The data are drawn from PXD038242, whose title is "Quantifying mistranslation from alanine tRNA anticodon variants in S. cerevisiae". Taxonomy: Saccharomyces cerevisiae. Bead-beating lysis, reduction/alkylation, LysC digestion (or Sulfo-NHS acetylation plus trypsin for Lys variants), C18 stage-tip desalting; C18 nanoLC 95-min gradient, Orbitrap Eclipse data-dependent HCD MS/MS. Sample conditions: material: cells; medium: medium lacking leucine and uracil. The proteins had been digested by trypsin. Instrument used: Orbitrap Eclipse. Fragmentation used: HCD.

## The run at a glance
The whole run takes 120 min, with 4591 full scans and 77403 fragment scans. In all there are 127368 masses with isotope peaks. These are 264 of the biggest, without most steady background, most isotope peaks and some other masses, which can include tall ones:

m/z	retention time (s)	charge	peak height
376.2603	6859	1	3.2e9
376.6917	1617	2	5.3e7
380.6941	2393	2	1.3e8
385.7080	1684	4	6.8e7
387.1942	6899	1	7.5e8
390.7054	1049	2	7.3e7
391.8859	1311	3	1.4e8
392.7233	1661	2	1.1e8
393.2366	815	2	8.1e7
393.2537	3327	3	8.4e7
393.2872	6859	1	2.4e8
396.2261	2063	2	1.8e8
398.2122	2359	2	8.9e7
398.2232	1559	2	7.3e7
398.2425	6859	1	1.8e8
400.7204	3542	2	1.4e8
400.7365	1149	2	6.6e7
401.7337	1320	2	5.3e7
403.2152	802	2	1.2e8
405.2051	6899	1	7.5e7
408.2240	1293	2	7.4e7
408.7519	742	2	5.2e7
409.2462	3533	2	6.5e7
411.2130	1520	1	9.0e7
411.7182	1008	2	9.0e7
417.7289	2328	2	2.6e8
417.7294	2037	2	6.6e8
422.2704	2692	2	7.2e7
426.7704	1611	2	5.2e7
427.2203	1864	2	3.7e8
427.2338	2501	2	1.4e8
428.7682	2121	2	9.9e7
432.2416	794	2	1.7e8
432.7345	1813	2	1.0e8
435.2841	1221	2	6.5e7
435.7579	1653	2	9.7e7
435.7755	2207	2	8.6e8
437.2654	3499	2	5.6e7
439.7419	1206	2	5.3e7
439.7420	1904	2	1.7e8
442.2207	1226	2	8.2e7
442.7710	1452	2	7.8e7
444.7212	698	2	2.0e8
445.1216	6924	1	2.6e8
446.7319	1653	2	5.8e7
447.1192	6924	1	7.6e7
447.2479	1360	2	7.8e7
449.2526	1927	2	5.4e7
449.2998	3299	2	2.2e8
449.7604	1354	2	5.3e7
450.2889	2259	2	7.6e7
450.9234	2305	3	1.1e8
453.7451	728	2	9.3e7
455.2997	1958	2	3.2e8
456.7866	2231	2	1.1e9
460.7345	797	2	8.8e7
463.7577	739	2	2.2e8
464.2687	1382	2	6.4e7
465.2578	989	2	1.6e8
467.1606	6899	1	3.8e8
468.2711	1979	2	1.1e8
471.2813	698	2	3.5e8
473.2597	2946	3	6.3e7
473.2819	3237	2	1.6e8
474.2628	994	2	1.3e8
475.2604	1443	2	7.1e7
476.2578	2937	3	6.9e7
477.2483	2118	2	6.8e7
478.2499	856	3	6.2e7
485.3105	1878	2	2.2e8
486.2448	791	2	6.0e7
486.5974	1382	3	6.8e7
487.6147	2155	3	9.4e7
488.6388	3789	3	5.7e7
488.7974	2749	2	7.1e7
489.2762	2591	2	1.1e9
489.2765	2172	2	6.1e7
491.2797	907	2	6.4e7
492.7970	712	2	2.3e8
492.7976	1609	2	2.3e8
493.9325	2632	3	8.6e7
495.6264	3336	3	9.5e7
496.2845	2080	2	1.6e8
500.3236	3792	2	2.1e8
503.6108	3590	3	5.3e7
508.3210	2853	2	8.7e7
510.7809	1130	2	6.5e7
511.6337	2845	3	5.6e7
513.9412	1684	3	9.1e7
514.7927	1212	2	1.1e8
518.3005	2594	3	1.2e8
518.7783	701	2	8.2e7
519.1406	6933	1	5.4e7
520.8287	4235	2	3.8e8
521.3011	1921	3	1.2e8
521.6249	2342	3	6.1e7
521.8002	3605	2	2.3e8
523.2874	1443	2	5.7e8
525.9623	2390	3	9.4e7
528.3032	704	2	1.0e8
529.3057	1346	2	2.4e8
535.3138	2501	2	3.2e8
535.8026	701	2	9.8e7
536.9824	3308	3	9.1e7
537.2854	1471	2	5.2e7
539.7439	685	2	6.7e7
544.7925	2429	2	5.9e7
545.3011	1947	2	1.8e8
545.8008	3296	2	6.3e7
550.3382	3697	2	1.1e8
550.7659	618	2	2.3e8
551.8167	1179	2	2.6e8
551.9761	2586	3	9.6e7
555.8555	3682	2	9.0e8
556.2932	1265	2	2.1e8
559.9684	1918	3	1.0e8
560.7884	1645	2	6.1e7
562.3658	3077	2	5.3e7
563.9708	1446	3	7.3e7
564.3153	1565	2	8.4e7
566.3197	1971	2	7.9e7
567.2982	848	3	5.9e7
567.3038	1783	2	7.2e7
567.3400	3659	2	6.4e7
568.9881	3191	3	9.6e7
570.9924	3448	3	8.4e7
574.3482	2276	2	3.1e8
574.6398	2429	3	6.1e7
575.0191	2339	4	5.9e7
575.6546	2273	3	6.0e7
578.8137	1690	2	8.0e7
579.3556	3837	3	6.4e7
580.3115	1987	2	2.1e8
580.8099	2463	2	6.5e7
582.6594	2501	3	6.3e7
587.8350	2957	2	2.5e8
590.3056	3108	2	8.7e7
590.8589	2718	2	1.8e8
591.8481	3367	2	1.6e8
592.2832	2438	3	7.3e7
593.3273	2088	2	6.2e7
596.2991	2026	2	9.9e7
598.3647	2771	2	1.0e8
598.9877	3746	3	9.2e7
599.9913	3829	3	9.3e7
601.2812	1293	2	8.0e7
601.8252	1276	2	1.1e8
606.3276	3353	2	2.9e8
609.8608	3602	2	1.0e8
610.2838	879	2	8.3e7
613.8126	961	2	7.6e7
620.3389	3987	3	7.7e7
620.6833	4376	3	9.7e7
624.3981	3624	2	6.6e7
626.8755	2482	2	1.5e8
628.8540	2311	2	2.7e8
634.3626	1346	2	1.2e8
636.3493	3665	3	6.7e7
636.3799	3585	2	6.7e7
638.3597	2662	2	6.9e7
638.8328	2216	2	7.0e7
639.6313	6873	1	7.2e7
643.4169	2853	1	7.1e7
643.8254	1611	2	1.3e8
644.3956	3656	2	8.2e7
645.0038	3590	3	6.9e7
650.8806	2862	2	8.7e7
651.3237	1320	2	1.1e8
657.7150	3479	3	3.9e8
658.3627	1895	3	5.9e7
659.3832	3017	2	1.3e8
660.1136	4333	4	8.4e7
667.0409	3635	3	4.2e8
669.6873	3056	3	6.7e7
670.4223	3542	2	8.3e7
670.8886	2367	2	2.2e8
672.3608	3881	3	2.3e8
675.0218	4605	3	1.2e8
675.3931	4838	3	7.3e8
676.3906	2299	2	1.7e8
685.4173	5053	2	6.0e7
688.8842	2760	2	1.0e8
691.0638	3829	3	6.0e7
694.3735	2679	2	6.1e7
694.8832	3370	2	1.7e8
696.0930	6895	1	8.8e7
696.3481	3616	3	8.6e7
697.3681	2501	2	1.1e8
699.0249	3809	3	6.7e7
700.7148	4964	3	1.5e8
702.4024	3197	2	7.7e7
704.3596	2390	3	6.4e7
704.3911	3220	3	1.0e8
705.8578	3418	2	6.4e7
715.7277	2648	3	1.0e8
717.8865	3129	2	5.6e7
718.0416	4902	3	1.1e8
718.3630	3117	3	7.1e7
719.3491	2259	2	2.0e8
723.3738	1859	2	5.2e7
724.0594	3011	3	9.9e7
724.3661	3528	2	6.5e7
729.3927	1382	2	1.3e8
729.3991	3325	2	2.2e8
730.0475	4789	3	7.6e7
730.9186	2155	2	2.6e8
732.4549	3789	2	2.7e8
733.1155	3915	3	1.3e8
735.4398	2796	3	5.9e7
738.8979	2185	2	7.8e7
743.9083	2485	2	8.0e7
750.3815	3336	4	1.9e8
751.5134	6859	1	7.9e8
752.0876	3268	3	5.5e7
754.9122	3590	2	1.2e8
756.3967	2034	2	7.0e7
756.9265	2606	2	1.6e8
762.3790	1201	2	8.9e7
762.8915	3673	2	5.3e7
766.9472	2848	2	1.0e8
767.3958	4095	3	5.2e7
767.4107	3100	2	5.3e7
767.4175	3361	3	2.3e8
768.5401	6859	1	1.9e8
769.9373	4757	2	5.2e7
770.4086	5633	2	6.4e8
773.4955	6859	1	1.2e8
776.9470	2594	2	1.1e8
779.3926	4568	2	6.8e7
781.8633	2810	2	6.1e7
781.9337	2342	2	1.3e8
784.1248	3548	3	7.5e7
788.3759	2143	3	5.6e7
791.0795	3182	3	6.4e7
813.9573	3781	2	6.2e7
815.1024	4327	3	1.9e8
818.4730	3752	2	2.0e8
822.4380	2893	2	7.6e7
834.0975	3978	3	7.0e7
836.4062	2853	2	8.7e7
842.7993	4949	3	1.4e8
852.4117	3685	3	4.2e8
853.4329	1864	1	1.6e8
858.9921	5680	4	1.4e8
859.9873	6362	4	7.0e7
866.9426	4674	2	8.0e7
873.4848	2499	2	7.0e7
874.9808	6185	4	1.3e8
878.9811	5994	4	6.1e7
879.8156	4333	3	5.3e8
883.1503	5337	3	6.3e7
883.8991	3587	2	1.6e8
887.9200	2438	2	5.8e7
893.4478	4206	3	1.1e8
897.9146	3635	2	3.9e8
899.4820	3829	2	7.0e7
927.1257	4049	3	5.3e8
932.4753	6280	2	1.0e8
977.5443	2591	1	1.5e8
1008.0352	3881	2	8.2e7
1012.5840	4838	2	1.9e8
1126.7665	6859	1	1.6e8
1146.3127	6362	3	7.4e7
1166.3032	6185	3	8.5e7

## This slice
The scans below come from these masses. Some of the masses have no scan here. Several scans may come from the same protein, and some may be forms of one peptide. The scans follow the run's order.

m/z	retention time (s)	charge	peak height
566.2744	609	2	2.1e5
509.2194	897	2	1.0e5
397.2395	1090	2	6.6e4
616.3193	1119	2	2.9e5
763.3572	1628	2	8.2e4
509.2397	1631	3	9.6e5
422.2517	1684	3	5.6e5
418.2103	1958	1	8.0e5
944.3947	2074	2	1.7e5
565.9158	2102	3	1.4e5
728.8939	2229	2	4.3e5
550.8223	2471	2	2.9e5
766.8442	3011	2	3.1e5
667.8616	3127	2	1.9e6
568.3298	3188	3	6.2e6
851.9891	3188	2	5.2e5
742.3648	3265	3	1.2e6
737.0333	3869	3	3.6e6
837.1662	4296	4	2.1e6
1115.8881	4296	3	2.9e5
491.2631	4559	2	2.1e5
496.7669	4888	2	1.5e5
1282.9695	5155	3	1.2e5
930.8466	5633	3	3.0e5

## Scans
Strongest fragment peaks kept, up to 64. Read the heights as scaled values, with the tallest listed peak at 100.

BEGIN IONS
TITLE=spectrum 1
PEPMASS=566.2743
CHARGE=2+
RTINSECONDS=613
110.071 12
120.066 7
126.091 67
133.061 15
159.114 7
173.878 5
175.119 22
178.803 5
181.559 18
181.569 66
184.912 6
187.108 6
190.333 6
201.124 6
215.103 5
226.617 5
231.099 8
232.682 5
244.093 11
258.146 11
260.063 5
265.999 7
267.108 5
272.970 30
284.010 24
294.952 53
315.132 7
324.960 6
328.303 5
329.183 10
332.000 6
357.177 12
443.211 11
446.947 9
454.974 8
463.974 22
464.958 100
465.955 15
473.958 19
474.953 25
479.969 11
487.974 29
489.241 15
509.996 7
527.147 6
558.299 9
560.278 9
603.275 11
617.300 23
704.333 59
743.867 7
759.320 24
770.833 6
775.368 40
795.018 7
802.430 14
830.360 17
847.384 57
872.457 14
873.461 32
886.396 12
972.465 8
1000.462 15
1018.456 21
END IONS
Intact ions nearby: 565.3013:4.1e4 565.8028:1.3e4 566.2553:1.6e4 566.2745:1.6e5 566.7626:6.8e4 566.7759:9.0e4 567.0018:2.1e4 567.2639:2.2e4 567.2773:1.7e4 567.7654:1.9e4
Peak assignments:
| m/z | ion |
|---|---|
| 175.119 | y1+ +R |
| 489.241 | y4+ +AQD |
| 560.278 | y5+ +A |
| 617.300 | y6+ +G |
| 704.333 | y7+ +S |
| 775.368 | y8+ +A |
| 1018.456 | y10+ +DQ |
| 357.177 | b3+ +IDQ |
| 886.396 | y9-NH3+ |
| 443.211 | y9-H2O++ |
| 201.124 | a2+ |
| 329.183 | a3+ |
| 315.132 | int(DQA) |
Likeliest peptide: IDQASGAAQDR (98%)
Protein: RHO1 GDP-GTP exchange protein 2 (ROM2, P51862)

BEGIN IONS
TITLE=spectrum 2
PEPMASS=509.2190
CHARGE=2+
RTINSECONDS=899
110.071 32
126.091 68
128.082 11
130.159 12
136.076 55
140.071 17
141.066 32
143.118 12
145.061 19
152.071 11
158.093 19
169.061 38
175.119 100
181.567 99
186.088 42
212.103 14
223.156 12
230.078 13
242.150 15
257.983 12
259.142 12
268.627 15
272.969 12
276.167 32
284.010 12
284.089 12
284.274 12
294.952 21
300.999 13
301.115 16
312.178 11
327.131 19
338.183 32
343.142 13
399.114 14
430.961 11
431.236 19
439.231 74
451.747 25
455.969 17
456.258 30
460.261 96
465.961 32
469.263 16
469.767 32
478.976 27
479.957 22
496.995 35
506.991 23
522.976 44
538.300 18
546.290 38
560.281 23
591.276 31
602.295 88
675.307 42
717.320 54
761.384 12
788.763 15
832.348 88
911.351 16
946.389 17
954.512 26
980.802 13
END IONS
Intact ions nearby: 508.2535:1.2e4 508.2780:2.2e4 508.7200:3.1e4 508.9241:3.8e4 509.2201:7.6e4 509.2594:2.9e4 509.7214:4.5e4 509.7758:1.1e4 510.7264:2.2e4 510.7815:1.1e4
Peak assignments:
| m/z | ion |
|---|---|
| 175.119 | y1+ +R |
| 276.167 | y2+ +T |
| 439.231 | y3+ +Y |
| 602.295 | y4+ +Y |
| 717.320 | y5+ +D |
| 832.348 | y6+ +D |
| 946.389 | y7+ +N |
| 186.088 | b2+ +AN |
| 301.115 | b3+ +D |
| 259.142 | y2-NH3+ |
| 169.061 | b2-NH3+ |
| 284.089 | b3-NH3+ |
| 399.114 | b4-NH3+ |
| 158.093 | a2+ |
| 136.076 | imm. Y |
Likeliest peptide: ANDDYYTR (99%)
Protein: MAP kinase kinase kinase SSK2 (SSK2, P53599)

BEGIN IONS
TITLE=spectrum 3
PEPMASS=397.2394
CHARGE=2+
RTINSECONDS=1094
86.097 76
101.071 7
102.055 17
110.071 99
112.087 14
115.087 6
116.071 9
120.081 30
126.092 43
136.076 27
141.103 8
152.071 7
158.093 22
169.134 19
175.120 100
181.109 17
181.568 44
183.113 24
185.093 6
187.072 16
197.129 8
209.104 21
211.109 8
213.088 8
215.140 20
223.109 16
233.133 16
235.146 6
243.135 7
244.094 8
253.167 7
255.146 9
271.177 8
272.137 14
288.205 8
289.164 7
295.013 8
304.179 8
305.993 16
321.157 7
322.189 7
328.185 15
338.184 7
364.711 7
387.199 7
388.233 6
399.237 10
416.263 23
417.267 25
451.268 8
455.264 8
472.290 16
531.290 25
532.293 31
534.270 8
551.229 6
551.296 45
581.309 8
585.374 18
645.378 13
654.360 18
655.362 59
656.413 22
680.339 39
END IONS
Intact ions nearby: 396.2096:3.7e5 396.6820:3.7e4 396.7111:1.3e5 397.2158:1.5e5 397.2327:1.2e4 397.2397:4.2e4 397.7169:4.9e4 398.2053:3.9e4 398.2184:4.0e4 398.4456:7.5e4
Peak assignments:
| m/z | ion |
|---|---|
| 175.120 | y1+ +R |
| 472.290 | y4+ +PLS |
| 585.374 | y5+ +L |
| 656.413 | y6+ +A |
| 209.104 | b2+ +HA |
| 322.189 | b3+ +L |
| 158.093 | y1-NH3+ |
| 455.264 | y4-NH3+ |
| 304.179 | b3-H2O+ |
| 181.109 | a2+ |
| 388.233 | p-H2O++ |
| 86.097 | imm. L/I |
| 110.071 | imm. H |
| 112.087 | imm. R-NH3 |
Likeliest peptide: HALPLSR (50%); else other (50%)
Protein: RNA polymerase I-specific transcription initiation factor RRN5 (RRN5, Q02983), if the peptide is right

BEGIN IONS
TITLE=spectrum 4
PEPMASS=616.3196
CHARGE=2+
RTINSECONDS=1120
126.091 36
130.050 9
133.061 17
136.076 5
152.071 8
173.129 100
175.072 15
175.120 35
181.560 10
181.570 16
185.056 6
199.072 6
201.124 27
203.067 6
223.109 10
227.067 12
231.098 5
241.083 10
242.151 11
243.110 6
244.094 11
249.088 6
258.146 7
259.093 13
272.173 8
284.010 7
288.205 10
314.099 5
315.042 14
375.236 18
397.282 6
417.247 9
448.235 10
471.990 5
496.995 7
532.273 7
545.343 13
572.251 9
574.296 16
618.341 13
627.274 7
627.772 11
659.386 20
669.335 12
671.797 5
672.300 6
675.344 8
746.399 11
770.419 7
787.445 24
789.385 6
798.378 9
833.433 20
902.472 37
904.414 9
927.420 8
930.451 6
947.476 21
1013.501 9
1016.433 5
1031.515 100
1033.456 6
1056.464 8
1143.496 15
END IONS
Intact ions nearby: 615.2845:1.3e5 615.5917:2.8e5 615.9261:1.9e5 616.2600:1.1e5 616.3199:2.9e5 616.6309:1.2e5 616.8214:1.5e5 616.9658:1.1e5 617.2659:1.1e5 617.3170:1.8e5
Peak assignments:
| m/z | ion |
|---|---|
| 175.120 | y1+ +R |
| 288.205 | y2+ +L |
| 375.236 | y3+ +S |
| 545.343 | y4+ +K(ac) |
| 659.386 | y5+ +N |
| 787.445 | y6+ +Q |
| 902.472 | y7+ +D |
| 1031.515 | y8+ +E |
| 201.124 | b2+ +TV |
| 770.419 | y6-NH3+ |
| 1013.501 | y8-H2O+ |
| 173.129 | a2+ |
| 243.110 | int(QN) |
| 244.094 | int(DQ) |
| 258.146 | int(K(ac)S) |
| 126.091 | imm. K(ac)-NH3 |
Likeliest peptide: TVEDQNK(ac)SLR (99%)
Protein: MAP kinase kinase kinase SSK2 (SSK2, P53599)

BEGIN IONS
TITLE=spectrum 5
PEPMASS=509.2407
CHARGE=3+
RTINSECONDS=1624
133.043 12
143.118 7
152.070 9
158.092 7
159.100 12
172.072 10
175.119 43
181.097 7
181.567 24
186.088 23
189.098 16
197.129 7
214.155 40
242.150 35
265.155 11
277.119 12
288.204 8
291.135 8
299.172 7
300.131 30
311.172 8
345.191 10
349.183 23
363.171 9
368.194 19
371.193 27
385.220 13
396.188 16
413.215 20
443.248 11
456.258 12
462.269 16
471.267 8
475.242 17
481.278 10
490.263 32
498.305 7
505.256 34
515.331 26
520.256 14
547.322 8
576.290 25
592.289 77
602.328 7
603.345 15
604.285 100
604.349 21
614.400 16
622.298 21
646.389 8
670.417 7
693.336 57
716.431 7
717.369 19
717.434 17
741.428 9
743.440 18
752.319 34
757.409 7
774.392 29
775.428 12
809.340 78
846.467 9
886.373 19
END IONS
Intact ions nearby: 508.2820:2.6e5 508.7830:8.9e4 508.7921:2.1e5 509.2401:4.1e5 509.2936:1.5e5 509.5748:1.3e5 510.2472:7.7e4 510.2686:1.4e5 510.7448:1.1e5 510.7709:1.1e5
Peak assignments:
| m/z | ion |
|---|---|
| 175.119 | y1+ +R |
| 288.204 | y2+ +L |
| 505.256 | y4+ +GC(cam) |
| 592.289 | y5+ +S |
| 752.319 | y6+ +C(cam) |
| 809.340 | y7+ +G |
| 475.242 | b4+ |
| 604.285 | b5+ +E |
| 717.369 | b6+ +L |
| 774.392 | b7+ +G |
| 158.092 | y1-NH3+ |
| 576.290 | a5+ |
| 133.043 | imm. C(cam) |
Likeliest peptide: FRGNELGC(cam)SGC(cam)LR (99%)
Protein: Histidinol-phosphate aminotransferase (HIS5, P07172)

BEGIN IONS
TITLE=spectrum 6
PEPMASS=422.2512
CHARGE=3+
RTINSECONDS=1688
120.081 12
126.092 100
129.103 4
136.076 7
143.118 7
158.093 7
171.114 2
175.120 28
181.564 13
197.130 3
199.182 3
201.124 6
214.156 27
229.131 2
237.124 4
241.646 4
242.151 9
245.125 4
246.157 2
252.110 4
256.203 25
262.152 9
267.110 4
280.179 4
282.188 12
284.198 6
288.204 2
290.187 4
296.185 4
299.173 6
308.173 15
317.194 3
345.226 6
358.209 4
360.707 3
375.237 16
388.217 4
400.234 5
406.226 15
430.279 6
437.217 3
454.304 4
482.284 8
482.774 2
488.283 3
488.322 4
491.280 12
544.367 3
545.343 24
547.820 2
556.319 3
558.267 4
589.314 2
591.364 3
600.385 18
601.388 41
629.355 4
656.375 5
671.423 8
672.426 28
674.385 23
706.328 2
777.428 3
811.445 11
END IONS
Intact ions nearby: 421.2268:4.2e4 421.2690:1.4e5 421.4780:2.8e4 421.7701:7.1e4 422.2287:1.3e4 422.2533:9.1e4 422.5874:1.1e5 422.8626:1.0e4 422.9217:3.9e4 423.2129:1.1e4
Peak assignments:
| m/z | ion |
|---|---|
| 175.120 | y1+ +R |
| 262.152 | y2+ +S |
| 375.237 | y3+ +L |
| 488.322 | y4+ +L |
| 545.343 | y5+ +G |
| 674.385 | y6+ +E |
| 811.445 | y7+ +H |
| 406.226 | y7++ |
| 491.280 | y8++ +K(ac) |
| 547.820 | y9++ +I |
| 284.198 | b2+ +K(ac)I |
| 454.304 | b3+ +K(ac) |
| 591.364 | b4+ +H |
| 296.185 | b4++ |
| 360.707 | b5++ +E |
| 777.428 | b6+ +G |
| 158.093 | y1-NH3+ |
| 245.125 | y2-NH3+ |
| 358.209 | y3-NH3+ |
| 656.375 | y6-H2O+ |
| 143.118 | a1+ |
| 256.203 | a2+ |
| 437.217 | int(K(ac)HE) |
| 126.092 | imm. K(ac)-NH3 |
Likeliest peptide: K(ac)IK(ac)HEGLLSR (45%); else K(ac)IK(ac)HEGILSR (45%); else other (10%)
These differ only by I and L, which have the same mass.
Protein: RHO1 GDP-GTP exchange protein 2 (ROM2, P51862) (or a close relative)

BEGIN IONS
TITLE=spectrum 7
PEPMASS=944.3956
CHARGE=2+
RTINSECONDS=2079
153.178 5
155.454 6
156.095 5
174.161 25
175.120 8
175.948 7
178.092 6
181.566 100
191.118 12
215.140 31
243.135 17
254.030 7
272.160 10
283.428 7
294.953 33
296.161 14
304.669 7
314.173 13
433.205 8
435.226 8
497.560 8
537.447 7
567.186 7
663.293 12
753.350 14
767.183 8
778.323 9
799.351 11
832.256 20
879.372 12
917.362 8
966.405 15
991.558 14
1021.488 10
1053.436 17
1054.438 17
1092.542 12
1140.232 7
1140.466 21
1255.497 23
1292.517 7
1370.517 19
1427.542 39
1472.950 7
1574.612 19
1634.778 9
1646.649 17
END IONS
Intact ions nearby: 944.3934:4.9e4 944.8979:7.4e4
Peak assignments:
| m/z | ion |
|---|---|
| 433.205 | y3+ +ERE |
| 663.293 | y5+ +TE |
| 778.323 | y6+ +D |
| 879.372 | y7+ +T |
| 966.405 | y8+ +S |
| 1053.436 | y9+ +S |
| 1140.466 | y10+ +S |
| 1255.497 | y11+ +D |
| 1370.517 | y12+ +D |
| 1427.542 | y13+ +G |
| 1574.612 | y14+ +F |
| 243.135 | b2+ +EI |
| 314.173 | b3+ +A |
| 296.161 | b3-H2O+ |
| 215.140 | a2+ |
| 1054.438 | y9+ isotope |
Likeliest peptide: EIAFGDDSSSTDTEERE (99%)
Protein: MAP kinase kinase kinase SSK2 (SSK2, P53599)

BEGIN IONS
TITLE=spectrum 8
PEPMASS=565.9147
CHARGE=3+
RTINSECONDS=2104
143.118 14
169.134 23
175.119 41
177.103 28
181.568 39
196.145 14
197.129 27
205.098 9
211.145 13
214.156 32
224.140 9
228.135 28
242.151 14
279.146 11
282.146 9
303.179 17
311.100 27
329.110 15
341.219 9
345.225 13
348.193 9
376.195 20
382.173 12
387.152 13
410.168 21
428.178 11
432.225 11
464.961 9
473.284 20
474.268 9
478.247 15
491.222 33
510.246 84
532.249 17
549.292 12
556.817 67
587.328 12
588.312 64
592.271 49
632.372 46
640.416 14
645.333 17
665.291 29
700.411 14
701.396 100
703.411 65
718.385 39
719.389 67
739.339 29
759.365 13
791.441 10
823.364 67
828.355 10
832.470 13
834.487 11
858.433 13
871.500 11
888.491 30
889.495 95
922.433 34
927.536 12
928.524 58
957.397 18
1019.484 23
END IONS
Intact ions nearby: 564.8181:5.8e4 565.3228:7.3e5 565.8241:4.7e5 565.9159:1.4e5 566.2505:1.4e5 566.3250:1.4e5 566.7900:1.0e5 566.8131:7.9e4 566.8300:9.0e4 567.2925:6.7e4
Peak assignments:
| m/z | ion |
|---|---|
| 175.119 | y1+ +R |
| 376.195 | y3+ +NS |
| 491.222 | y4+ +D |
| 592.271 | y5+ +T |
| 739.339 | y6+ +F |
| 665.291 | b6+ |
| 828.355 | b7+ +Y |
| 957.397 | b8+ +E |
Likeliest peptide: DSPHEVYEFTDNSR (90%)
Protein: RHO1 GDP-GTP exchange protein 2 (ROM2, P51862)

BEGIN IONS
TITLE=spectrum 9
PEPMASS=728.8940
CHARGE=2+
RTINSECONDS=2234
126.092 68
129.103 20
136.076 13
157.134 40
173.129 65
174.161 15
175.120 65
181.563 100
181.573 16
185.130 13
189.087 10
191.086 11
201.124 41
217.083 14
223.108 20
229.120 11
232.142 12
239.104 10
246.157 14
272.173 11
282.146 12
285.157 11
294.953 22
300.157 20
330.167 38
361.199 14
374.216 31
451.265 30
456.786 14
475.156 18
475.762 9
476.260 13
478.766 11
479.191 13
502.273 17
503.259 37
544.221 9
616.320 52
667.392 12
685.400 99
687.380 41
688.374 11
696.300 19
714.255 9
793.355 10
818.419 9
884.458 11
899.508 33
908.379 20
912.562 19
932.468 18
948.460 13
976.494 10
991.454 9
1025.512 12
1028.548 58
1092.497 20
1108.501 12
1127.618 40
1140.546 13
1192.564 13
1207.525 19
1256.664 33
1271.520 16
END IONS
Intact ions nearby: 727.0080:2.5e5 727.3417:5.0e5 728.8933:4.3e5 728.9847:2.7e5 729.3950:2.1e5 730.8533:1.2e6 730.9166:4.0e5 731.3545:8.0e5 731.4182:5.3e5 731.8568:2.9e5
Peak assignments:
| m/z | ion |
|---|---|
| 175.120 | y1+ +R |
| 246.157 | y2+ +A |
| 374.216 | y3+ +Q |
| 502.273 | y4+ +Q |
| 616.320 | y5+ +N |
| 899.508 | y7+ +K(ac)I |
| 1028.548 | y8+ +E |
| 1127.618 | y9+ +V |
| 1256.664 | y10+ +E |
| 201.124 | b2+ +SI |
| 330.167 | b3+ +E |
| 173.129 | a2+ |
| 126.092 | imm. K(ac)-NH3 |
Likeliest peptide: SIEVEK(ac)INQQAR (99%)
Protein: MAP kinase kinase kinase SSK2 (SSK2, P53599)

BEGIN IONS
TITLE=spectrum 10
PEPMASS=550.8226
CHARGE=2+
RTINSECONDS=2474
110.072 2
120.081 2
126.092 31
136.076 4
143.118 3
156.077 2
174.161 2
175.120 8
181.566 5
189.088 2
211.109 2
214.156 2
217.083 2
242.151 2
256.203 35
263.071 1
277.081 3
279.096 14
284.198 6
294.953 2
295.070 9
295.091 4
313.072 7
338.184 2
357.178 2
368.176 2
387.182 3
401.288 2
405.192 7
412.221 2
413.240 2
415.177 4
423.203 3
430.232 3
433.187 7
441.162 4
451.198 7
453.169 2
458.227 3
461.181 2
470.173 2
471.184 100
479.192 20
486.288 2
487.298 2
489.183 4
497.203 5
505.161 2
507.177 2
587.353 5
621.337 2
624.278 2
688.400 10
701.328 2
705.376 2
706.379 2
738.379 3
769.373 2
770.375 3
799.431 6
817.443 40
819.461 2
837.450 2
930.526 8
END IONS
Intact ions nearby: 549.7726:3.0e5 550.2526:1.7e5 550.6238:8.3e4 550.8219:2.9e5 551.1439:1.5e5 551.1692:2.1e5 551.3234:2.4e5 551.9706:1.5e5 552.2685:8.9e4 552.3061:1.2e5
Peak assignments:
| m/z | ion |
|---|---|
| 175.120 | y1+ +R |
| 401.288 | y3+ +LI |
| 587.353 | y5+ +GE |
| 688.400 | y6+ +T |
| 817.443 | y7+ +E |
| 930.526 | y8+ +I |
| 284.198 | b2+ +K(ac)I |
| 413.240 | b3+ +E |
| 799.431 | y7-H2O+ |
| 143.118 | a1+ |
| 256.203 | a2+ |
| 126.092 | imm. K(ac)-NH3 |
Likeliest peptide: K(ac)IETGELIR (99%)
Protein: RHO1 GDP-GTP exchange protein 2 (ROM2, P51862)

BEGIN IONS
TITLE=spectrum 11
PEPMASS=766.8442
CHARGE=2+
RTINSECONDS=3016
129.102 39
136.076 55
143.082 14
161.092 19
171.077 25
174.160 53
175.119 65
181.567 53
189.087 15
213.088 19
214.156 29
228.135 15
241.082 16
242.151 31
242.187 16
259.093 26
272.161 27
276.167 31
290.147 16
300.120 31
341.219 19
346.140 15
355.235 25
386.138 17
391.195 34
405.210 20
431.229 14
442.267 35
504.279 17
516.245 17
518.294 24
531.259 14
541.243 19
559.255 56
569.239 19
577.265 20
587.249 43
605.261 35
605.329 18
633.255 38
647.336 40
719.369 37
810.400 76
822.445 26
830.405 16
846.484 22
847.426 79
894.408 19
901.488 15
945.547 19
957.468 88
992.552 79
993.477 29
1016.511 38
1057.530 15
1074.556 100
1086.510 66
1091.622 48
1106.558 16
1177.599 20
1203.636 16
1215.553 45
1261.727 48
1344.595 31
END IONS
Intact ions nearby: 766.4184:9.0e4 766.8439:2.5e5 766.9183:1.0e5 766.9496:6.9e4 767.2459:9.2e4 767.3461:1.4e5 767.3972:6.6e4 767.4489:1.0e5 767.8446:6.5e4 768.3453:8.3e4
Peak assignments:
| m/z | ion |
|---|---|
| 175.119 | y1+ +R |
| 276.167 | y2+ +T |
| 405.210 | y3+ +E |
| 518.294 | y4+ +L |
| 647.336 | y5+ +E |
| 810.400 | y6+ +Y |
| 957.468 | y7+ +F |
| 1086.510 | y8+ +E |
| 1215.553 | y9+ +E |
| 1344.595 | y10+ +E |
| 189.087 | b2+ +ST |
| 171.077 | b2-H2O+ |
| 300.120 | b3-H2O+ |
| 161.092 | a2+ |
| 136.076 | imm. Y |
Likeliest peptide: STEEEFYELETR (99%)
Protein: MAP kinase kinase kinase SSK2 (SSK2, P53599)

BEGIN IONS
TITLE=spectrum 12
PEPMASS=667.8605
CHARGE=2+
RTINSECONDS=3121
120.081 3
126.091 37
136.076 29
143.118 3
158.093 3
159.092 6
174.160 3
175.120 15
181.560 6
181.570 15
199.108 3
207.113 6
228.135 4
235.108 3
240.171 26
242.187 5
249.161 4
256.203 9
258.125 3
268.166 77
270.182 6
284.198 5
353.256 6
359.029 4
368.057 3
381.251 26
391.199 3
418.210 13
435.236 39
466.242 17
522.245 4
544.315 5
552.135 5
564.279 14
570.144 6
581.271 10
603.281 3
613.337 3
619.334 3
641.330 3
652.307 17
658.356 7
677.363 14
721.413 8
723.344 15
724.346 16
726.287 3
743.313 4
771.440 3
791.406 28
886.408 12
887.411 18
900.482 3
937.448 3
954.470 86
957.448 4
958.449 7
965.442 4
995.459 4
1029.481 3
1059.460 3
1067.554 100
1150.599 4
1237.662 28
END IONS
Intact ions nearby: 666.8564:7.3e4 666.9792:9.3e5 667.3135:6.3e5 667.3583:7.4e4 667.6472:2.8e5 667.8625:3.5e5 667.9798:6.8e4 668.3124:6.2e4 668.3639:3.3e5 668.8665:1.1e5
Peak assignments:
| m/z | ion |
|---|---|
| 175.120 | y1+ +R |
| 435.236 | y3+ +PY |
| 564.279 | y4+ +E |
| 677.363 | y5+ +L |
| 791.406 | y6+ +N |
| 954.470 | y7+ +Y |
| 1067.554 | y8+ +I |
| 1237.662 | y9+ +K(ac) |
| 619.334 | y9++ |
| 268.166 | b2+ +PK(ac) |
| 381.251 | b3+ +I |
| 544.315 | b4+ +Y |
| 658.356 | b5+ +N |
| 771.440 | b6+ +L |
| 900.482 | b7+ +E |
| 158.093 | y1-NH3+ |
| 418.210 | y3-NH3+ |
| 937.448 | y7-NH3+ |
| 641.330 | b5-NH3+ |
| 240.171 | a2+ |
| 353.256 | a3+ |
| 228.135 | int(NL) |
| 256.203 | int(K(ac)I-CO) |
| 284.198 | int(K(ac)I) |
| 391.199 | int(IYN) |
| 126.091 | imm. K(ac)-NH3 |
| 136.076 | imm. Y |
| 143.118 | imm. K(ac) |
Likeliest peptide: PK(ac)IYNLEPYR (99%)
Protein: Histidinol-phosphate aminotransferase (HIS5, P07172)

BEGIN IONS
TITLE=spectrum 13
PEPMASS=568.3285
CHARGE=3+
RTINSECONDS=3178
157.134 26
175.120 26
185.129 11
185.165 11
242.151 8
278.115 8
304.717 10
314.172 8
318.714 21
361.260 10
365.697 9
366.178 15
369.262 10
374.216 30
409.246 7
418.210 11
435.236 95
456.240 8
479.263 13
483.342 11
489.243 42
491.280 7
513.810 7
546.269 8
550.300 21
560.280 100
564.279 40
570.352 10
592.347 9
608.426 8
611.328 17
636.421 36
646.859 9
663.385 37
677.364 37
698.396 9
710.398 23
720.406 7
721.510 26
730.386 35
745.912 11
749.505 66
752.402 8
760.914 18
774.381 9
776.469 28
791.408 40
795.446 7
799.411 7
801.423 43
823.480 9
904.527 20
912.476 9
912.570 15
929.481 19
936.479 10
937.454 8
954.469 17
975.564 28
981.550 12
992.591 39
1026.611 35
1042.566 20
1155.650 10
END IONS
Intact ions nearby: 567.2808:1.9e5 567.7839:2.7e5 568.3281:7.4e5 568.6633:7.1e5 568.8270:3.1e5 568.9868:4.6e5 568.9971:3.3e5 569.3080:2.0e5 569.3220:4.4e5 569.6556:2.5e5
Relative to scan 12, the neutral mass is about 368.26 Da heavier. Recurring here: that scan's y1+, y3+, y4+, y5+, y6+ and y7+. Shifted by that mass: that scan's b2+ to 636.421 (b5+ here), b3+ to 749.505 (b6+ here), b4+ to 912.570 (b7+ here), b5+ to 1026.611 (b8+ here).
Peak assignments:
| m/z | ion |
|---|---|
| 175.120 | y1+ +R |
| 435.236 | y3+ +PY |
| 564.279 | y4+ +E |
| 677.364 | y5+ +L |
| 791.408 | y6+ +N |
| 954.469 | y7+ +Y |
| 745.912 | y11++ |
| 795.446 | y12++ +V |
| 369.262 | b3+ +IVR |
| 636.421 | b5+ +PK(ac) |
| 318.714 | b5++ |
| 749.505 | b6+ +I |
| 912.570 | b7+ +Y |
| 1026.611 | b8+ +N |
| 513.810 | b8++ |
| 570.352 | b9++ +L |
| 418.210 | y3-NH3+ |
| 546.269 | y4-H2O+ |
| 774.381 | y6-NH3+ |
| 185.165 | a2+ |
| 608.426 | a5+ |
| 721.510 | a6+ |
Likeliest peptide: IVRPK(ac)IYNLEPYR (99%)
Protein: Histidinol-phosphate aminotransferase (HIS5, P07172)

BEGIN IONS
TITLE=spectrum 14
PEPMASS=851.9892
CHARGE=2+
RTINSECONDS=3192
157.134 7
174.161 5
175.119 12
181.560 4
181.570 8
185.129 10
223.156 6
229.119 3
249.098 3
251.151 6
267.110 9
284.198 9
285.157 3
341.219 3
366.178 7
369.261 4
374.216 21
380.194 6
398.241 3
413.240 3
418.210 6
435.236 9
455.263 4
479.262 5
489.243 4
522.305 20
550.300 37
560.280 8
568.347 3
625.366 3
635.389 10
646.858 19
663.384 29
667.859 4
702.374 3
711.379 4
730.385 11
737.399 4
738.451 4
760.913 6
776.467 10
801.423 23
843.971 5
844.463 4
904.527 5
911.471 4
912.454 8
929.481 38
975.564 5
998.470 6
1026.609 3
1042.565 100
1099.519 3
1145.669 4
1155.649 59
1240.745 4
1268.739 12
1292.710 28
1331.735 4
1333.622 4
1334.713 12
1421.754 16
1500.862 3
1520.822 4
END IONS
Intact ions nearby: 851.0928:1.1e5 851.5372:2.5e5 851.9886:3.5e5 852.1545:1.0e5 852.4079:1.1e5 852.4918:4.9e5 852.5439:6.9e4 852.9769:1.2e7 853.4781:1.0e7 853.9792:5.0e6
Same neutral mass as scan 13, at another charge and at about the same time. Recurring here: scan 13's b3+, b8+, y1+ and y3+.
Peak assignments:
| m/z | ion |
|---|---|
| 175.119 | y1+ +R |
| 435.236 | y3+ +PY |
| 1334.713 | y10+ |
| 667.859 | y10++ |
| 369.261 | b3+ +IVR |
| 1026.609 | b8+ |
| 1268.739 | b10+ +LE |
| 418.210 | y3-NH3+ |
| 737.399 | y11-NH3++ |
| 1240.745 | a10+ |
Likeliest peptide: IVRPK(ac)IYNLEPYR (90%)
Protein: Histidinol-phosphate aminotransferase (HIS5, P07172)

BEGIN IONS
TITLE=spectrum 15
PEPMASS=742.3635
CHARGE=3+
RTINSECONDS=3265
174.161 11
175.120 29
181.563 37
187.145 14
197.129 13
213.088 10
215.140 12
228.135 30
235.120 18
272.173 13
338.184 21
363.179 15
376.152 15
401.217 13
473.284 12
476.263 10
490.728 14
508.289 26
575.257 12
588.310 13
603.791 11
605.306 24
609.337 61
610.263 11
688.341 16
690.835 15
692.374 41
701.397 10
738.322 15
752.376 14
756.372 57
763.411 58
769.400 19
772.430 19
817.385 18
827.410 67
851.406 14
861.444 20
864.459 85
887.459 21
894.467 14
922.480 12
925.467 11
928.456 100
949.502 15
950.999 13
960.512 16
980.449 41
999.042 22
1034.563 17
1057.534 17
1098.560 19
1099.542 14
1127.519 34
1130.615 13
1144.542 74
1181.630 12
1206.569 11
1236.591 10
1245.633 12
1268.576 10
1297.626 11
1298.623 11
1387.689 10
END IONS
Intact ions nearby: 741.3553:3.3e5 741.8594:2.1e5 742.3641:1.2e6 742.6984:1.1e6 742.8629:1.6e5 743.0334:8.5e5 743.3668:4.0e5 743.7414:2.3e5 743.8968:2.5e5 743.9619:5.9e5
Peak assignments:
| m/z | ion |
|---|---|
| 175.120 | y1+ +R |
| 338.184 | y2+ +Y |
| 508.289 | y3+ +K(ac) |
| 609.337 | y4+ +T |
| 756.372 | y5+ +M(ox) |
| 827.410 | y6+ +A |
| 928.456 | y7+ +T |
| 1098.560 | y8+ +K(ac) |
| 1245.633 | y9+ +F |
| 925.467 | y14++ |
| 376.152 | b3+ +YPD |
| 610.263 | b5+ +PH |
| 738.322 | b6+ +Q |
| 851.406 | b7+ +L |
| 980.449 | b8+ +E |
| 490.728 | b8++ |
| 1127.519 | b9+ +F |
| 1297.626 | b10+ +K(ac) |
| 692.374 | y5-CH4SO+ |
| 763.411 | y6-CH4SO+ |
| 864.459 | y7-CH4SO+ |
| 1034.563 | y8-CH4SO+ |
| 1181.630 | y9-CH4SO+ |
| 690.835 | b11-H2O++ |
| 363.179 | int(PHQ) |
| 476.263 | int(PHQL) |
| 575.257 | int(PDPHQ) |
| 605.306 | int(PHQLE) |
| 688.341 | int(PDPHQL) |
| 752.376 | int(PHQLEF) |
| 1298.623 | b10+ isotope |
Likeliest peptide: YPDPHQLEFK(ac)TAM(ox)TK(ac)YR (90%)
Protein: Histidinol-phosphate aminotransferase (HIS5, P07172)

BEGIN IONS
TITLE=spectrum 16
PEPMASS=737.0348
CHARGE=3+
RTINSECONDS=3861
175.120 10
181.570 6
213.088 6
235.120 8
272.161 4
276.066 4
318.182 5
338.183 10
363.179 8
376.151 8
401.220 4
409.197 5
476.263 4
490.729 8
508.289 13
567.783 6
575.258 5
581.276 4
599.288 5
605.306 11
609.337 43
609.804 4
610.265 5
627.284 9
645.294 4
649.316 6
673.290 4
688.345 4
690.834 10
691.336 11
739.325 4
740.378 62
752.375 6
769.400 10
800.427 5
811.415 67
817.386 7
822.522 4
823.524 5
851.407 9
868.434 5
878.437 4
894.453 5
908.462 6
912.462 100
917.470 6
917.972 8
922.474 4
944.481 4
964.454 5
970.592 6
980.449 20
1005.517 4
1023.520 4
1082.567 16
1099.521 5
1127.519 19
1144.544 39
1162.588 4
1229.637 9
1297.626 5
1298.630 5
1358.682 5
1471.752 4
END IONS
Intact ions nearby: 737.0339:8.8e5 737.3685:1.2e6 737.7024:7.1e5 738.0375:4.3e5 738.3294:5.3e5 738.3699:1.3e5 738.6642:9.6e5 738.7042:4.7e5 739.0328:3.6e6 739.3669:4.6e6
Relative to scan 15, the neutral mass is about 15.99 Da lighter. The peaks in common include that scan's b8+, b8++, b9+, b10+, y1+, y2+, y3+ and y4+. Moved by the same mass: scan 15's y5+ to 740.378, y6+ to 811.415, y7+ to 912.462, y8+ to 1082.567, y9+ to 1229.637.
Peak assignments:
| m/z | ion |
|---|---|
| 175.120 | y1+ +R |
| 338.183 | y2+ +Y |
| 508.289 | y3+ +K(ac) |
| 609.337 | y4+ +T |
| 740.378 | y5+ +M |
| 811.415 | y6+ +A |
| 912.462 | y7+ +T |
| 1082.567 | y8+ +K(ac) |
| 1229.637 | y9+ +F |
| 1358.682 | y10+ +E |
| 917.470 | y14++ |
| 1023.520 | y16++ +PD |
| 376.151 | b3+ +YPD |
| 610.265 | b5+ +PH |
| 851.407 | b7+ +QL |
| 980.449 | b8+ +E |
| 490.729 | b8++ |
| 1127.519 | b9+ +F |
| 1297.626 | b10+ +K(ac) |
| 649.316 | b10++ |
| 894.453 | y7-H2O+ |
| 908.462 | y14-H2O++ |
| 690.834 | b11-H2O++ |
| 1099.521 | a9+ |
| 213.088 | int(PD) |
| 235.120 | int(PH) |
| 272.161 | int(K(ac)T) |
| 318.182 | int(FK(ac)) |
| 363.179 | int(PHQ) |
| 476.263 | int(PHQL) |
| 575.258 | int(PDPHQ) |
| 605.306 | int(PHQLE) |
| 688.345 | int(PDPHQL) |
| 752.375 | int(PHQLEF) |
| 691.336 | b11-H2O++ isotope |
| 917.972 | y14++ isotope |
| 1298.630 | b10+ isotope |
Likeliest peptide: YPDPHQLEFK(ac)TAMTK(ac)YR (90%)
Protein: Histidinol-phosphate aminotransferase (HIS5, P07172)

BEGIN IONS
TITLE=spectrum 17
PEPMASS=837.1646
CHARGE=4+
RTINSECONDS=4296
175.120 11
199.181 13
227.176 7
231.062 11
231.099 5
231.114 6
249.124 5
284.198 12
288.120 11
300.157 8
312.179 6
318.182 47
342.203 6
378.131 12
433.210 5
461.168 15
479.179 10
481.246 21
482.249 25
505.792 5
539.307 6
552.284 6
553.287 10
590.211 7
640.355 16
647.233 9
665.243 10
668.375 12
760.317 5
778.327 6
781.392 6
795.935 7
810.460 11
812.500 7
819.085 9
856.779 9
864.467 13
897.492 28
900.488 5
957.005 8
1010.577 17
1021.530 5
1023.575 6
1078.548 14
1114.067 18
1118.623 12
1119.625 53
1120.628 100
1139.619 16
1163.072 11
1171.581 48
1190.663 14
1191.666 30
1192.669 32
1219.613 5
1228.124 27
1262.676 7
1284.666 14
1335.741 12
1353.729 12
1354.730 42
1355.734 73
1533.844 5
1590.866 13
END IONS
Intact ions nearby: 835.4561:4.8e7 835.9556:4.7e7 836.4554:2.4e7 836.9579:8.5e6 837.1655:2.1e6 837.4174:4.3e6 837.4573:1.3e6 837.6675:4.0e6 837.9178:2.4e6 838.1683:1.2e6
Peak assignments:
| m/z | ion |
|---|---|
| 175.120 | y1+ +R |
| 312.179 | y2+ +H |
| 539.307 | y4+ +NL |
| 640.355 | y5+ +T |
| 810.460 | y6+ +K(ac) |
| 897.492 | y7+ +S |
| 1010.577 | y8+ +L |
| 505.792 | y8++ |
| 1139.619 | y9+ +E |
| 1335.741 | y11+ +PV |
| 668.375 | y11++ |
| 1533.844 | y13+ +PT |
| 1590.866 | y14+ +G |
| 795.935 | y14++ |
| 864.467 | y15++ +H |
| 957.005 | y17++ +NA |
| 1021.530 | y18++ +E |
| 1078.548 | y19++ +N |
| 1114.067 | y20++ +A |
| 1171.581 | y21++ +D |
| 781.392 | y21+++ |
| 1228.124 | y22++ +L |
| 819.085 | y22+++ |
| 1284.666 | y23++ +L |
| 856.779 | y23+++ |
| 231.062 | b2+ +DD |
| 378.131 | b3+ +F |
| 479.179 | b4+ +T |
| 665.243 | b6+ +EG |
| 778.327 | b7+ +I |
| 1163.072 | y21-NH3++ |
| 1219.613 | y22-NH3++ |
| 461.168 | b4-H2O+ |
| 590.211 | b5-H2O+ |
| 647.233 | b6-H2O+ |
| 760.317 | b7-H2O+ |
| 199.181 | int(IL-CO) |
| 227.176 | int(IL) |
| 231.099 | int(TE) |
| 231.114 | int(FT-H2O) |
| 249.124 | int(FT) |
| 284.198 | int(GIL) |
| 288.120 | int(TEG) |
| 300.157 | int(EGI) |
| 342.203 | int(LLD) |
Likeliest peptide: DDFTEGILLDANENAHGPTPVELSK(ac)TNLHR (99%)
Protein: Histidinol-phosphate aminotransferase (HIS5, P07172)

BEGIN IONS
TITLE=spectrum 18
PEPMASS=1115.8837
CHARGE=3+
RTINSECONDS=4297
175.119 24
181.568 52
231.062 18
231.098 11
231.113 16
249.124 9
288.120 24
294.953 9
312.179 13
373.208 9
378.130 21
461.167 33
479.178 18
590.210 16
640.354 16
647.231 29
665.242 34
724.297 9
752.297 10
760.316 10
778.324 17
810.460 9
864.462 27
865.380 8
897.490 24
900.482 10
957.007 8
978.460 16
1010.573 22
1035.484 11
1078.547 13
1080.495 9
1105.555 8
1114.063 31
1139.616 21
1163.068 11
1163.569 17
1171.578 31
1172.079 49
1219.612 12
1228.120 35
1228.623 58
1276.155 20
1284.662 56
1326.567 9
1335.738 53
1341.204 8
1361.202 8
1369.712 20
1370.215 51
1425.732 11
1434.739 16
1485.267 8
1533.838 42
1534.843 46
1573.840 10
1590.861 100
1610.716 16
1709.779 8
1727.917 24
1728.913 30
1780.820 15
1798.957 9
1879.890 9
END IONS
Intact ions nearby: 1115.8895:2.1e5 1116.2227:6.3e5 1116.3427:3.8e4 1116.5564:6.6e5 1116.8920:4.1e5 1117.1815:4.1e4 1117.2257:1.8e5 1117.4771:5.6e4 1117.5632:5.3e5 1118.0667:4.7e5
Same neutral mass as scan 17, in a different charge state and at about the same time. The peaks in common include that scan's y14+, y15++, y17++, y19++, y20++, y21++, y22++ and y23++.
Peak assignments:
| m/z | ion |
|---|---|
| 175.119 | y1+ +R |
| 312.179 | y2+ +H |
| 640.354 | y5+ +TNL |
| 810.460 | y6+ +K(ac) |
| 897.490 | y7+ +S |
| 1010.573 | y8+ +L |
| 1139.616 | y9+ +E |
| 1335.738 | y11+ +PV |
| 1533.838 | y13+ +PT |
| 1590.861 | y14+ +G |
| 1727.917 | y15+ +H |
| 864.462 | y15++ |
| 1798.957 | y16+ +A |
| 957.007 | y17++ +N |
| 1078.547 | y19++ +NE |
| 1114.063 | y20++ +A |
| 1171.578 | y21++ +D |
| 1228.120 | y22++ +L |
| 1284.662 | y23++ +L |
| 1341.204 | y24++ +I |
| 1369.712 | y25++ +G |
| 231.062 | b2+ +DD |
| 378.130 | b3+ +F |
| 479.178 | b4+ +T |
| 665.242 | b6+ +EG |
| 778.324 | b7+ +I |
| 1573.840 | y14-NH3+ |
| 1105.555 | y20-NH3++ |
| 1163.068 | y21-NH3++ |
| 1219.612 | y22-NH3++ |
| 1276.155 | y23-NH3++ |
| 1361.202 | y25-NH3++ |
| 1425.732 | y26-NH3++ |
| 461.167 | b4-H2O+ |
| 590.210 | b5-H2O+ |
| 647.231 | b6-H2O+ |
| 760.316 | b7-H2O+ |
| 231.098 | int(TE) |
| 231.113 | int(FT-H2O) |
| 249.124 | int(FT) |
| 288.120 | int(TEG) |
| 1163.569 | y21-NH3++ isotope |
| 1172.079 | y21++ isotope |
| 1228.623 | y22++ isotope |
| 1370.215 | y25++ isotope |
| 1534.843 | y13+ isotope |
| 1728.913 | y15+ isotope |
Likeliest peptide: DDFTEGILLDANENAHGPTPVELSK(ac)TNLHR (99%)
Protein: Histidinol-phosphate aminotransferase (HIS5, P07172)

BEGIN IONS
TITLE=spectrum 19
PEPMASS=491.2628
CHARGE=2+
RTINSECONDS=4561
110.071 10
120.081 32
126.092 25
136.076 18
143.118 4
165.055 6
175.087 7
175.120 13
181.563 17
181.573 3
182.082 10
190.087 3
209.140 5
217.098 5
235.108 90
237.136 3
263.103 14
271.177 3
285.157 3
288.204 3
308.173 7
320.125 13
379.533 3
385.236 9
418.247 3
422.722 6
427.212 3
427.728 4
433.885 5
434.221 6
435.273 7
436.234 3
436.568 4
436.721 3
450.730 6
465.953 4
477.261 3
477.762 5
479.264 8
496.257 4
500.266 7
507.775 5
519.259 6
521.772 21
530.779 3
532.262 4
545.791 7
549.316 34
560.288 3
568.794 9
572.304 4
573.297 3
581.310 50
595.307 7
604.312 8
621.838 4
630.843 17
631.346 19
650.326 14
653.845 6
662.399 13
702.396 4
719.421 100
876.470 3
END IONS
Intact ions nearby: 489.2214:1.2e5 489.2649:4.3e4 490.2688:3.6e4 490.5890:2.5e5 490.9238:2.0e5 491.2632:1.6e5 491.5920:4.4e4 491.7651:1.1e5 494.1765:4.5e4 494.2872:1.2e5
Peak assignments:
| m/z | ion |
|---|---|
| 175.120 | y1+ +R |
| 288.204 | y2+ +L |
| 435.273 | y3+ +F |
| 549.316 | y4+ +N |
| 662.399 | y5+ +L |
| 719.421 | y6+ +G |
| 263.103 | b2+ +DF |
| 320.125 | b3+ +G |
| 271.177 | y2-NH3+ |
| 418.247 | y3-NH3+ |
| 702.396 | y6-NH3+ |
| 235.108 | a2+ |
| 285.157 | int(GLN) |
| 120.081 | imm. F |
Likeliest peptide: DFGLNFLR (99%)
Protein: MAP kinase kinase kinase SSK2 (SSK2, P53599)

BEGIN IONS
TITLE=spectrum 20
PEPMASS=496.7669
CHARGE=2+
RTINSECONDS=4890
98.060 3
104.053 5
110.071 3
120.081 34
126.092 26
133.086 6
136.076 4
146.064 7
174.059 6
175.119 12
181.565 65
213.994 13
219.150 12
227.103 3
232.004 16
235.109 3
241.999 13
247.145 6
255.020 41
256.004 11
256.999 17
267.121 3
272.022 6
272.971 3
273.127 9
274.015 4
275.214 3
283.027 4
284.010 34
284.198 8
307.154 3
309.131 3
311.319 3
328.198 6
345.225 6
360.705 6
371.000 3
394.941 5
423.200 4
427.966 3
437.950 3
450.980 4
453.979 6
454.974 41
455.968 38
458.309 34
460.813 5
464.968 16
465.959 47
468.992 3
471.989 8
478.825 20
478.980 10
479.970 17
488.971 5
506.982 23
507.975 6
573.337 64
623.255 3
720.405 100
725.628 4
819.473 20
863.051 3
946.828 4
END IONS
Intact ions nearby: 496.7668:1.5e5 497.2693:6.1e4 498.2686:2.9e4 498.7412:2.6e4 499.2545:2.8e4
Peak assignments:
| m/z | ion |
|---|---|
| 175.119 | y1+ +R |
| 345.225 | y2+ +K(ac) |
| 458.309 | y3+ +L |
| 573.337 | y4+ +D |
| 720.405 | y5+ +F |
| 360.705 | y5++ |
| 819.473 | y6+ +V |
| 174.059 | b1+ +(ac)-M |
| 273.127 | b2+ +V |
| 328.198 | y2-NH3+ |
| 146.064 | a1+ |
| 104.053 | imm. M |
| 120.081 | imm. F |
| 126.092 | imm. K(ac)-NH3 |
Likeliest peptide: (ac)-MVFDLK(ac)R (99%)
Protein: Histidinol-phosphate aminotransferase (HIS5, P07172)

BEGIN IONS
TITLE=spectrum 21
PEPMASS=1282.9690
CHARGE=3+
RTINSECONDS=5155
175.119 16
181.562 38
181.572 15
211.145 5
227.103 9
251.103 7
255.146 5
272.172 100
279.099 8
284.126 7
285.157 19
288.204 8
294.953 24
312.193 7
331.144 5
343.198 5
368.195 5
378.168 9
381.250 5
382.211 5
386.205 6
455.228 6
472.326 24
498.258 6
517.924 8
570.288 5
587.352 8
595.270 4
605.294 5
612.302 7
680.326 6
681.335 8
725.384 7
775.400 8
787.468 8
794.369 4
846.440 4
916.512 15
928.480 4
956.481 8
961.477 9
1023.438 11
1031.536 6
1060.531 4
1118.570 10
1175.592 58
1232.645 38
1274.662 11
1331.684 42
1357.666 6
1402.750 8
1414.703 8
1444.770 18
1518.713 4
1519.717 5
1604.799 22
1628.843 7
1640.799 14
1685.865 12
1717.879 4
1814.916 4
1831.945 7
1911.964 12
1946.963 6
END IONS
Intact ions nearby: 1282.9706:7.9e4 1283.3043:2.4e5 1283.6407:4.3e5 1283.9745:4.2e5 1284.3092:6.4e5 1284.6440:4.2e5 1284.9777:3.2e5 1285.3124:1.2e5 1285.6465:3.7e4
Peak assignments:
| m/z | ion |
|---|---|
| 175.119 | y1+ +R |
| 288.204 | y2+ +I |
| 472.326 | y4+ +AI |
| 587.352 | y5+ +D |
| 787.468 | y7+ +SI |
| 916.512 | y8+ +E |
| 1031.536 | y9+ +D |
| 1118.570 | y10+ +S |
| 1175.592 | y11+ +G |
| 1274.662 | y12+ +V |
| 1331.684 | y13+ +G |
| 1444.770 | y14+ +L |
| 1604.799 | y15+ +C(cam) |
| 1717.879 | y16+ +L |
| 1946.963 | y18+ +DN |
| 285.157 | b2+ +NK(ac) |
| 386.205 | b3+ +T |
| 794.369 | b7+ |
| 1023.438 | b9+ +ND |
| 1518.713 | b13+ |
| 1814.916 | y17-NH3+ |
| 368.195 | b3-H2O+ |
| 455.228 | b4-H2O+ |
| 211.145 | int(PL) |
| 227.103 | int(PE) |
| 251.103 | int(SY) |
| 312.193 | int(PLT) |
| 331.144 | int(C(cam)LG) |
| 381.250 | int(K(ac)PL) |
| 498.258 | int(PLTAD) |
| 612.302 | int(PLTADN) |
| 1519.717 | b13+ isotope |
Likeliest peptide: NK(ac)TSSYANDPEVK(ac)PLTADNLC(cam)LGVGSDESIDAIIR (85%); else other (15%)
Protein: Histidinol-phosphate aminotransferase (HIS5, P07172)

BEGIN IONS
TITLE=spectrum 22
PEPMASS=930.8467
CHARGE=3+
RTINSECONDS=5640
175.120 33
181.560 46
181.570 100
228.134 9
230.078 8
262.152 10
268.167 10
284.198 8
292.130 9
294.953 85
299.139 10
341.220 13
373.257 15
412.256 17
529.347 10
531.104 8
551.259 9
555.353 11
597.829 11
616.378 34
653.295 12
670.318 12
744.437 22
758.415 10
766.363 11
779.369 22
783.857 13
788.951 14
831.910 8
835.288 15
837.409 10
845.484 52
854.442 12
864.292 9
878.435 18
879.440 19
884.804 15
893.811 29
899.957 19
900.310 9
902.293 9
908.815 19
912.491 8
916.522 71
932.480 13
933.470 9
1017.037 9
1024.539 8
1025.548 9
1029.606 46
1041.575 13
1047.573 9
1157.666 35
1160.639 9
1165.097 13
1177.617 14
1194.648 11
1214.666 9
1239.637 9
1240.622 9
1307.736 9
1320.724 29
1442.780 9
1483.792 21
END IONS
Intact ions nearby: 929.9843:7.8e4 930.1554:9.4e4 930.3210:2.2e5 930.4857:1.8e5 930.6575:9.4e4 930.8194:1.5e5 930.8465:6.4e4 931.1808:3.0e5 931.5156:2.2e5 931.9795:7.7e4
Peak assignments:
| m/z | ion |
|---|---|
| 175.120 | y1+ +R |
| 373.257 | y3+ +VV |
| 529.347 | y5+ +GV |
| 616.378 | y6+ +S |
| 744.437 | y7+ +Q |
| 845.484 | y8+ +T |
| 916.522 | y9+ +A |
| 1029.606 | y10+ +L |
| 1157.666 | y11+ +Q |
| 1320.724 | y12+ +Y |
| 1483.792 | y13+ +Y |
| 228.134 | b2+ +IN |
| 670.318 | b7+ |
| 854.442 | b9+ +LA |
| 1024.539 | b10+ +K(ac) |
| 1194.648 | b11+ +K(ac) |
| 597.829 | b11++ |
| 1307.736 | b12+ +L |
| 653.295 | b7-NH3+ |
| 837.409 | b9-NH3+ |
| 1177.617 | b11-NH3+ |
| 230.078 | int(DN) |
| 284.198 | int(K(ac)L) |
| 292.130 | int(YQ) |
| 341.220 | int(K(ac)K(ac)) |
| 412.256 | int(AK(ac)K(ac)) |
| 1025.548 | b10+ isotope |
Likeliest peptide: INGGDNVLAK(ac)K(ac)LYYQLATQSGVVVR (90%)
Protein: Histidinol-phosphate aminotransferase (HIS5, P07172)

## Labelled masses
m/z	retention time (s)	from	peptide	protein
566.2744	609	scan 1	IDQASGAAQDR	ROM2
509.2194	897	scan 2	ANDDYYTR	SSK2
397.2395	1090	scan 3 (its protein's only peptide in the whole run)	HALPLSR (only a guess)	RRN5, if the peptide is right (rests on one peptide)
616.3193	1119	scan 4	TVEDQNK(ac)SLR	SSK2
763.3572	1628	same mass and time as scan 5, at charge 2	FRGNELGC(cam)SGC(cam)LR	HIS5
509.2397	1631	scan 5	FRGNELGC(cam)SGC(cam)LR	HIS5
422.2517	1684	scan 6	K(ac)IK(ac)HEGLLSR (I or L uncertain)	ROM2 (or a close relative)
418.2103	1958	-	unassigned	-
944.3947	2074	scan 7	EIAFGDDSSSTDTEERE	SSK2
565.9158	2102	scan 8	DSPHEVYEFTDNSR	ROM2
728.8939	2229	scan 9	SIEVEK(ac)INQQAR	SSK2
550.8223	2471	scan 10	K(ac)IETGELIR	ROM2
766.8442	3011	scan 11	STEEEFYELETR	SSK2
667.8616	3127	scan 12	PK(ac)IYNLEPYR	HIS5
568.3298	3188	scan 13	IVRPK(ac)IYNLEPYR	HIS5
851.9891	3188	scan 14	IVRPK(ac)IYNLEPYR	HIS5
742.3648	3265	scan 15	YPDPHQLEFK(ac)TAM(ox)TK(ac)YR	HIS5
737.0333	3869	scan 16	YPDPHQLEFK(ac)TAMTK(ac)YR	HIS5
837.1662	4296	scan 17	DDFTEGILLDANENAHGPTPVELSK(ac)TNLHR	HIS5
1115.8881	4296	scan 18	DDFTEGILLDANENAHGPTPVELSK(ac)TNLHR	HIS5
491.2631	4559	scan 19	DFGLNFLR	SSK2
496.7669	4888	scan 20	(ac)-MVFDLK(ac)R	HIS5
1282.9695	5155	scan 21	NK(ac)TSSYANDPEVK(ac)PLTADNLC(cam)LGVGSDESIDAIIR	HIS5
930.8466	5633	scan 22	INGGDNVLAK(ac)K(ac)LYYQLATQSGVVVR	HIS5

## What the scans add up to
- Scans 1, 6, 8 and 10: 4 peptides of RHO1 GDP-GTP exchange protein 2 (ROM2, P51862). These scans cover residues 493-506, 843-853, 880-889 and 1311-1319 of its 1356 residues. 1 of the peptides could also come from a close relative.
- Scans 2, 4, 7, 9, 11 and 19: 6 peptides of MAP kinase kinase kinase SSK2 (SSK2, P53599). These scans cover residues 267-274, 438-447, 947-958, 1089-1096, 1187-1198 and 1563-1579 of its 1579 residues.
- Scans 5, 12, 13, 14, 15, 16, 17, 18, 20, 21 and 22: 8 peptides of Histidinol-phosphate aminotransferase (HIS5, P07172). These scans cover residues 1-20, 24-105 and 322-359 of its 385 residues.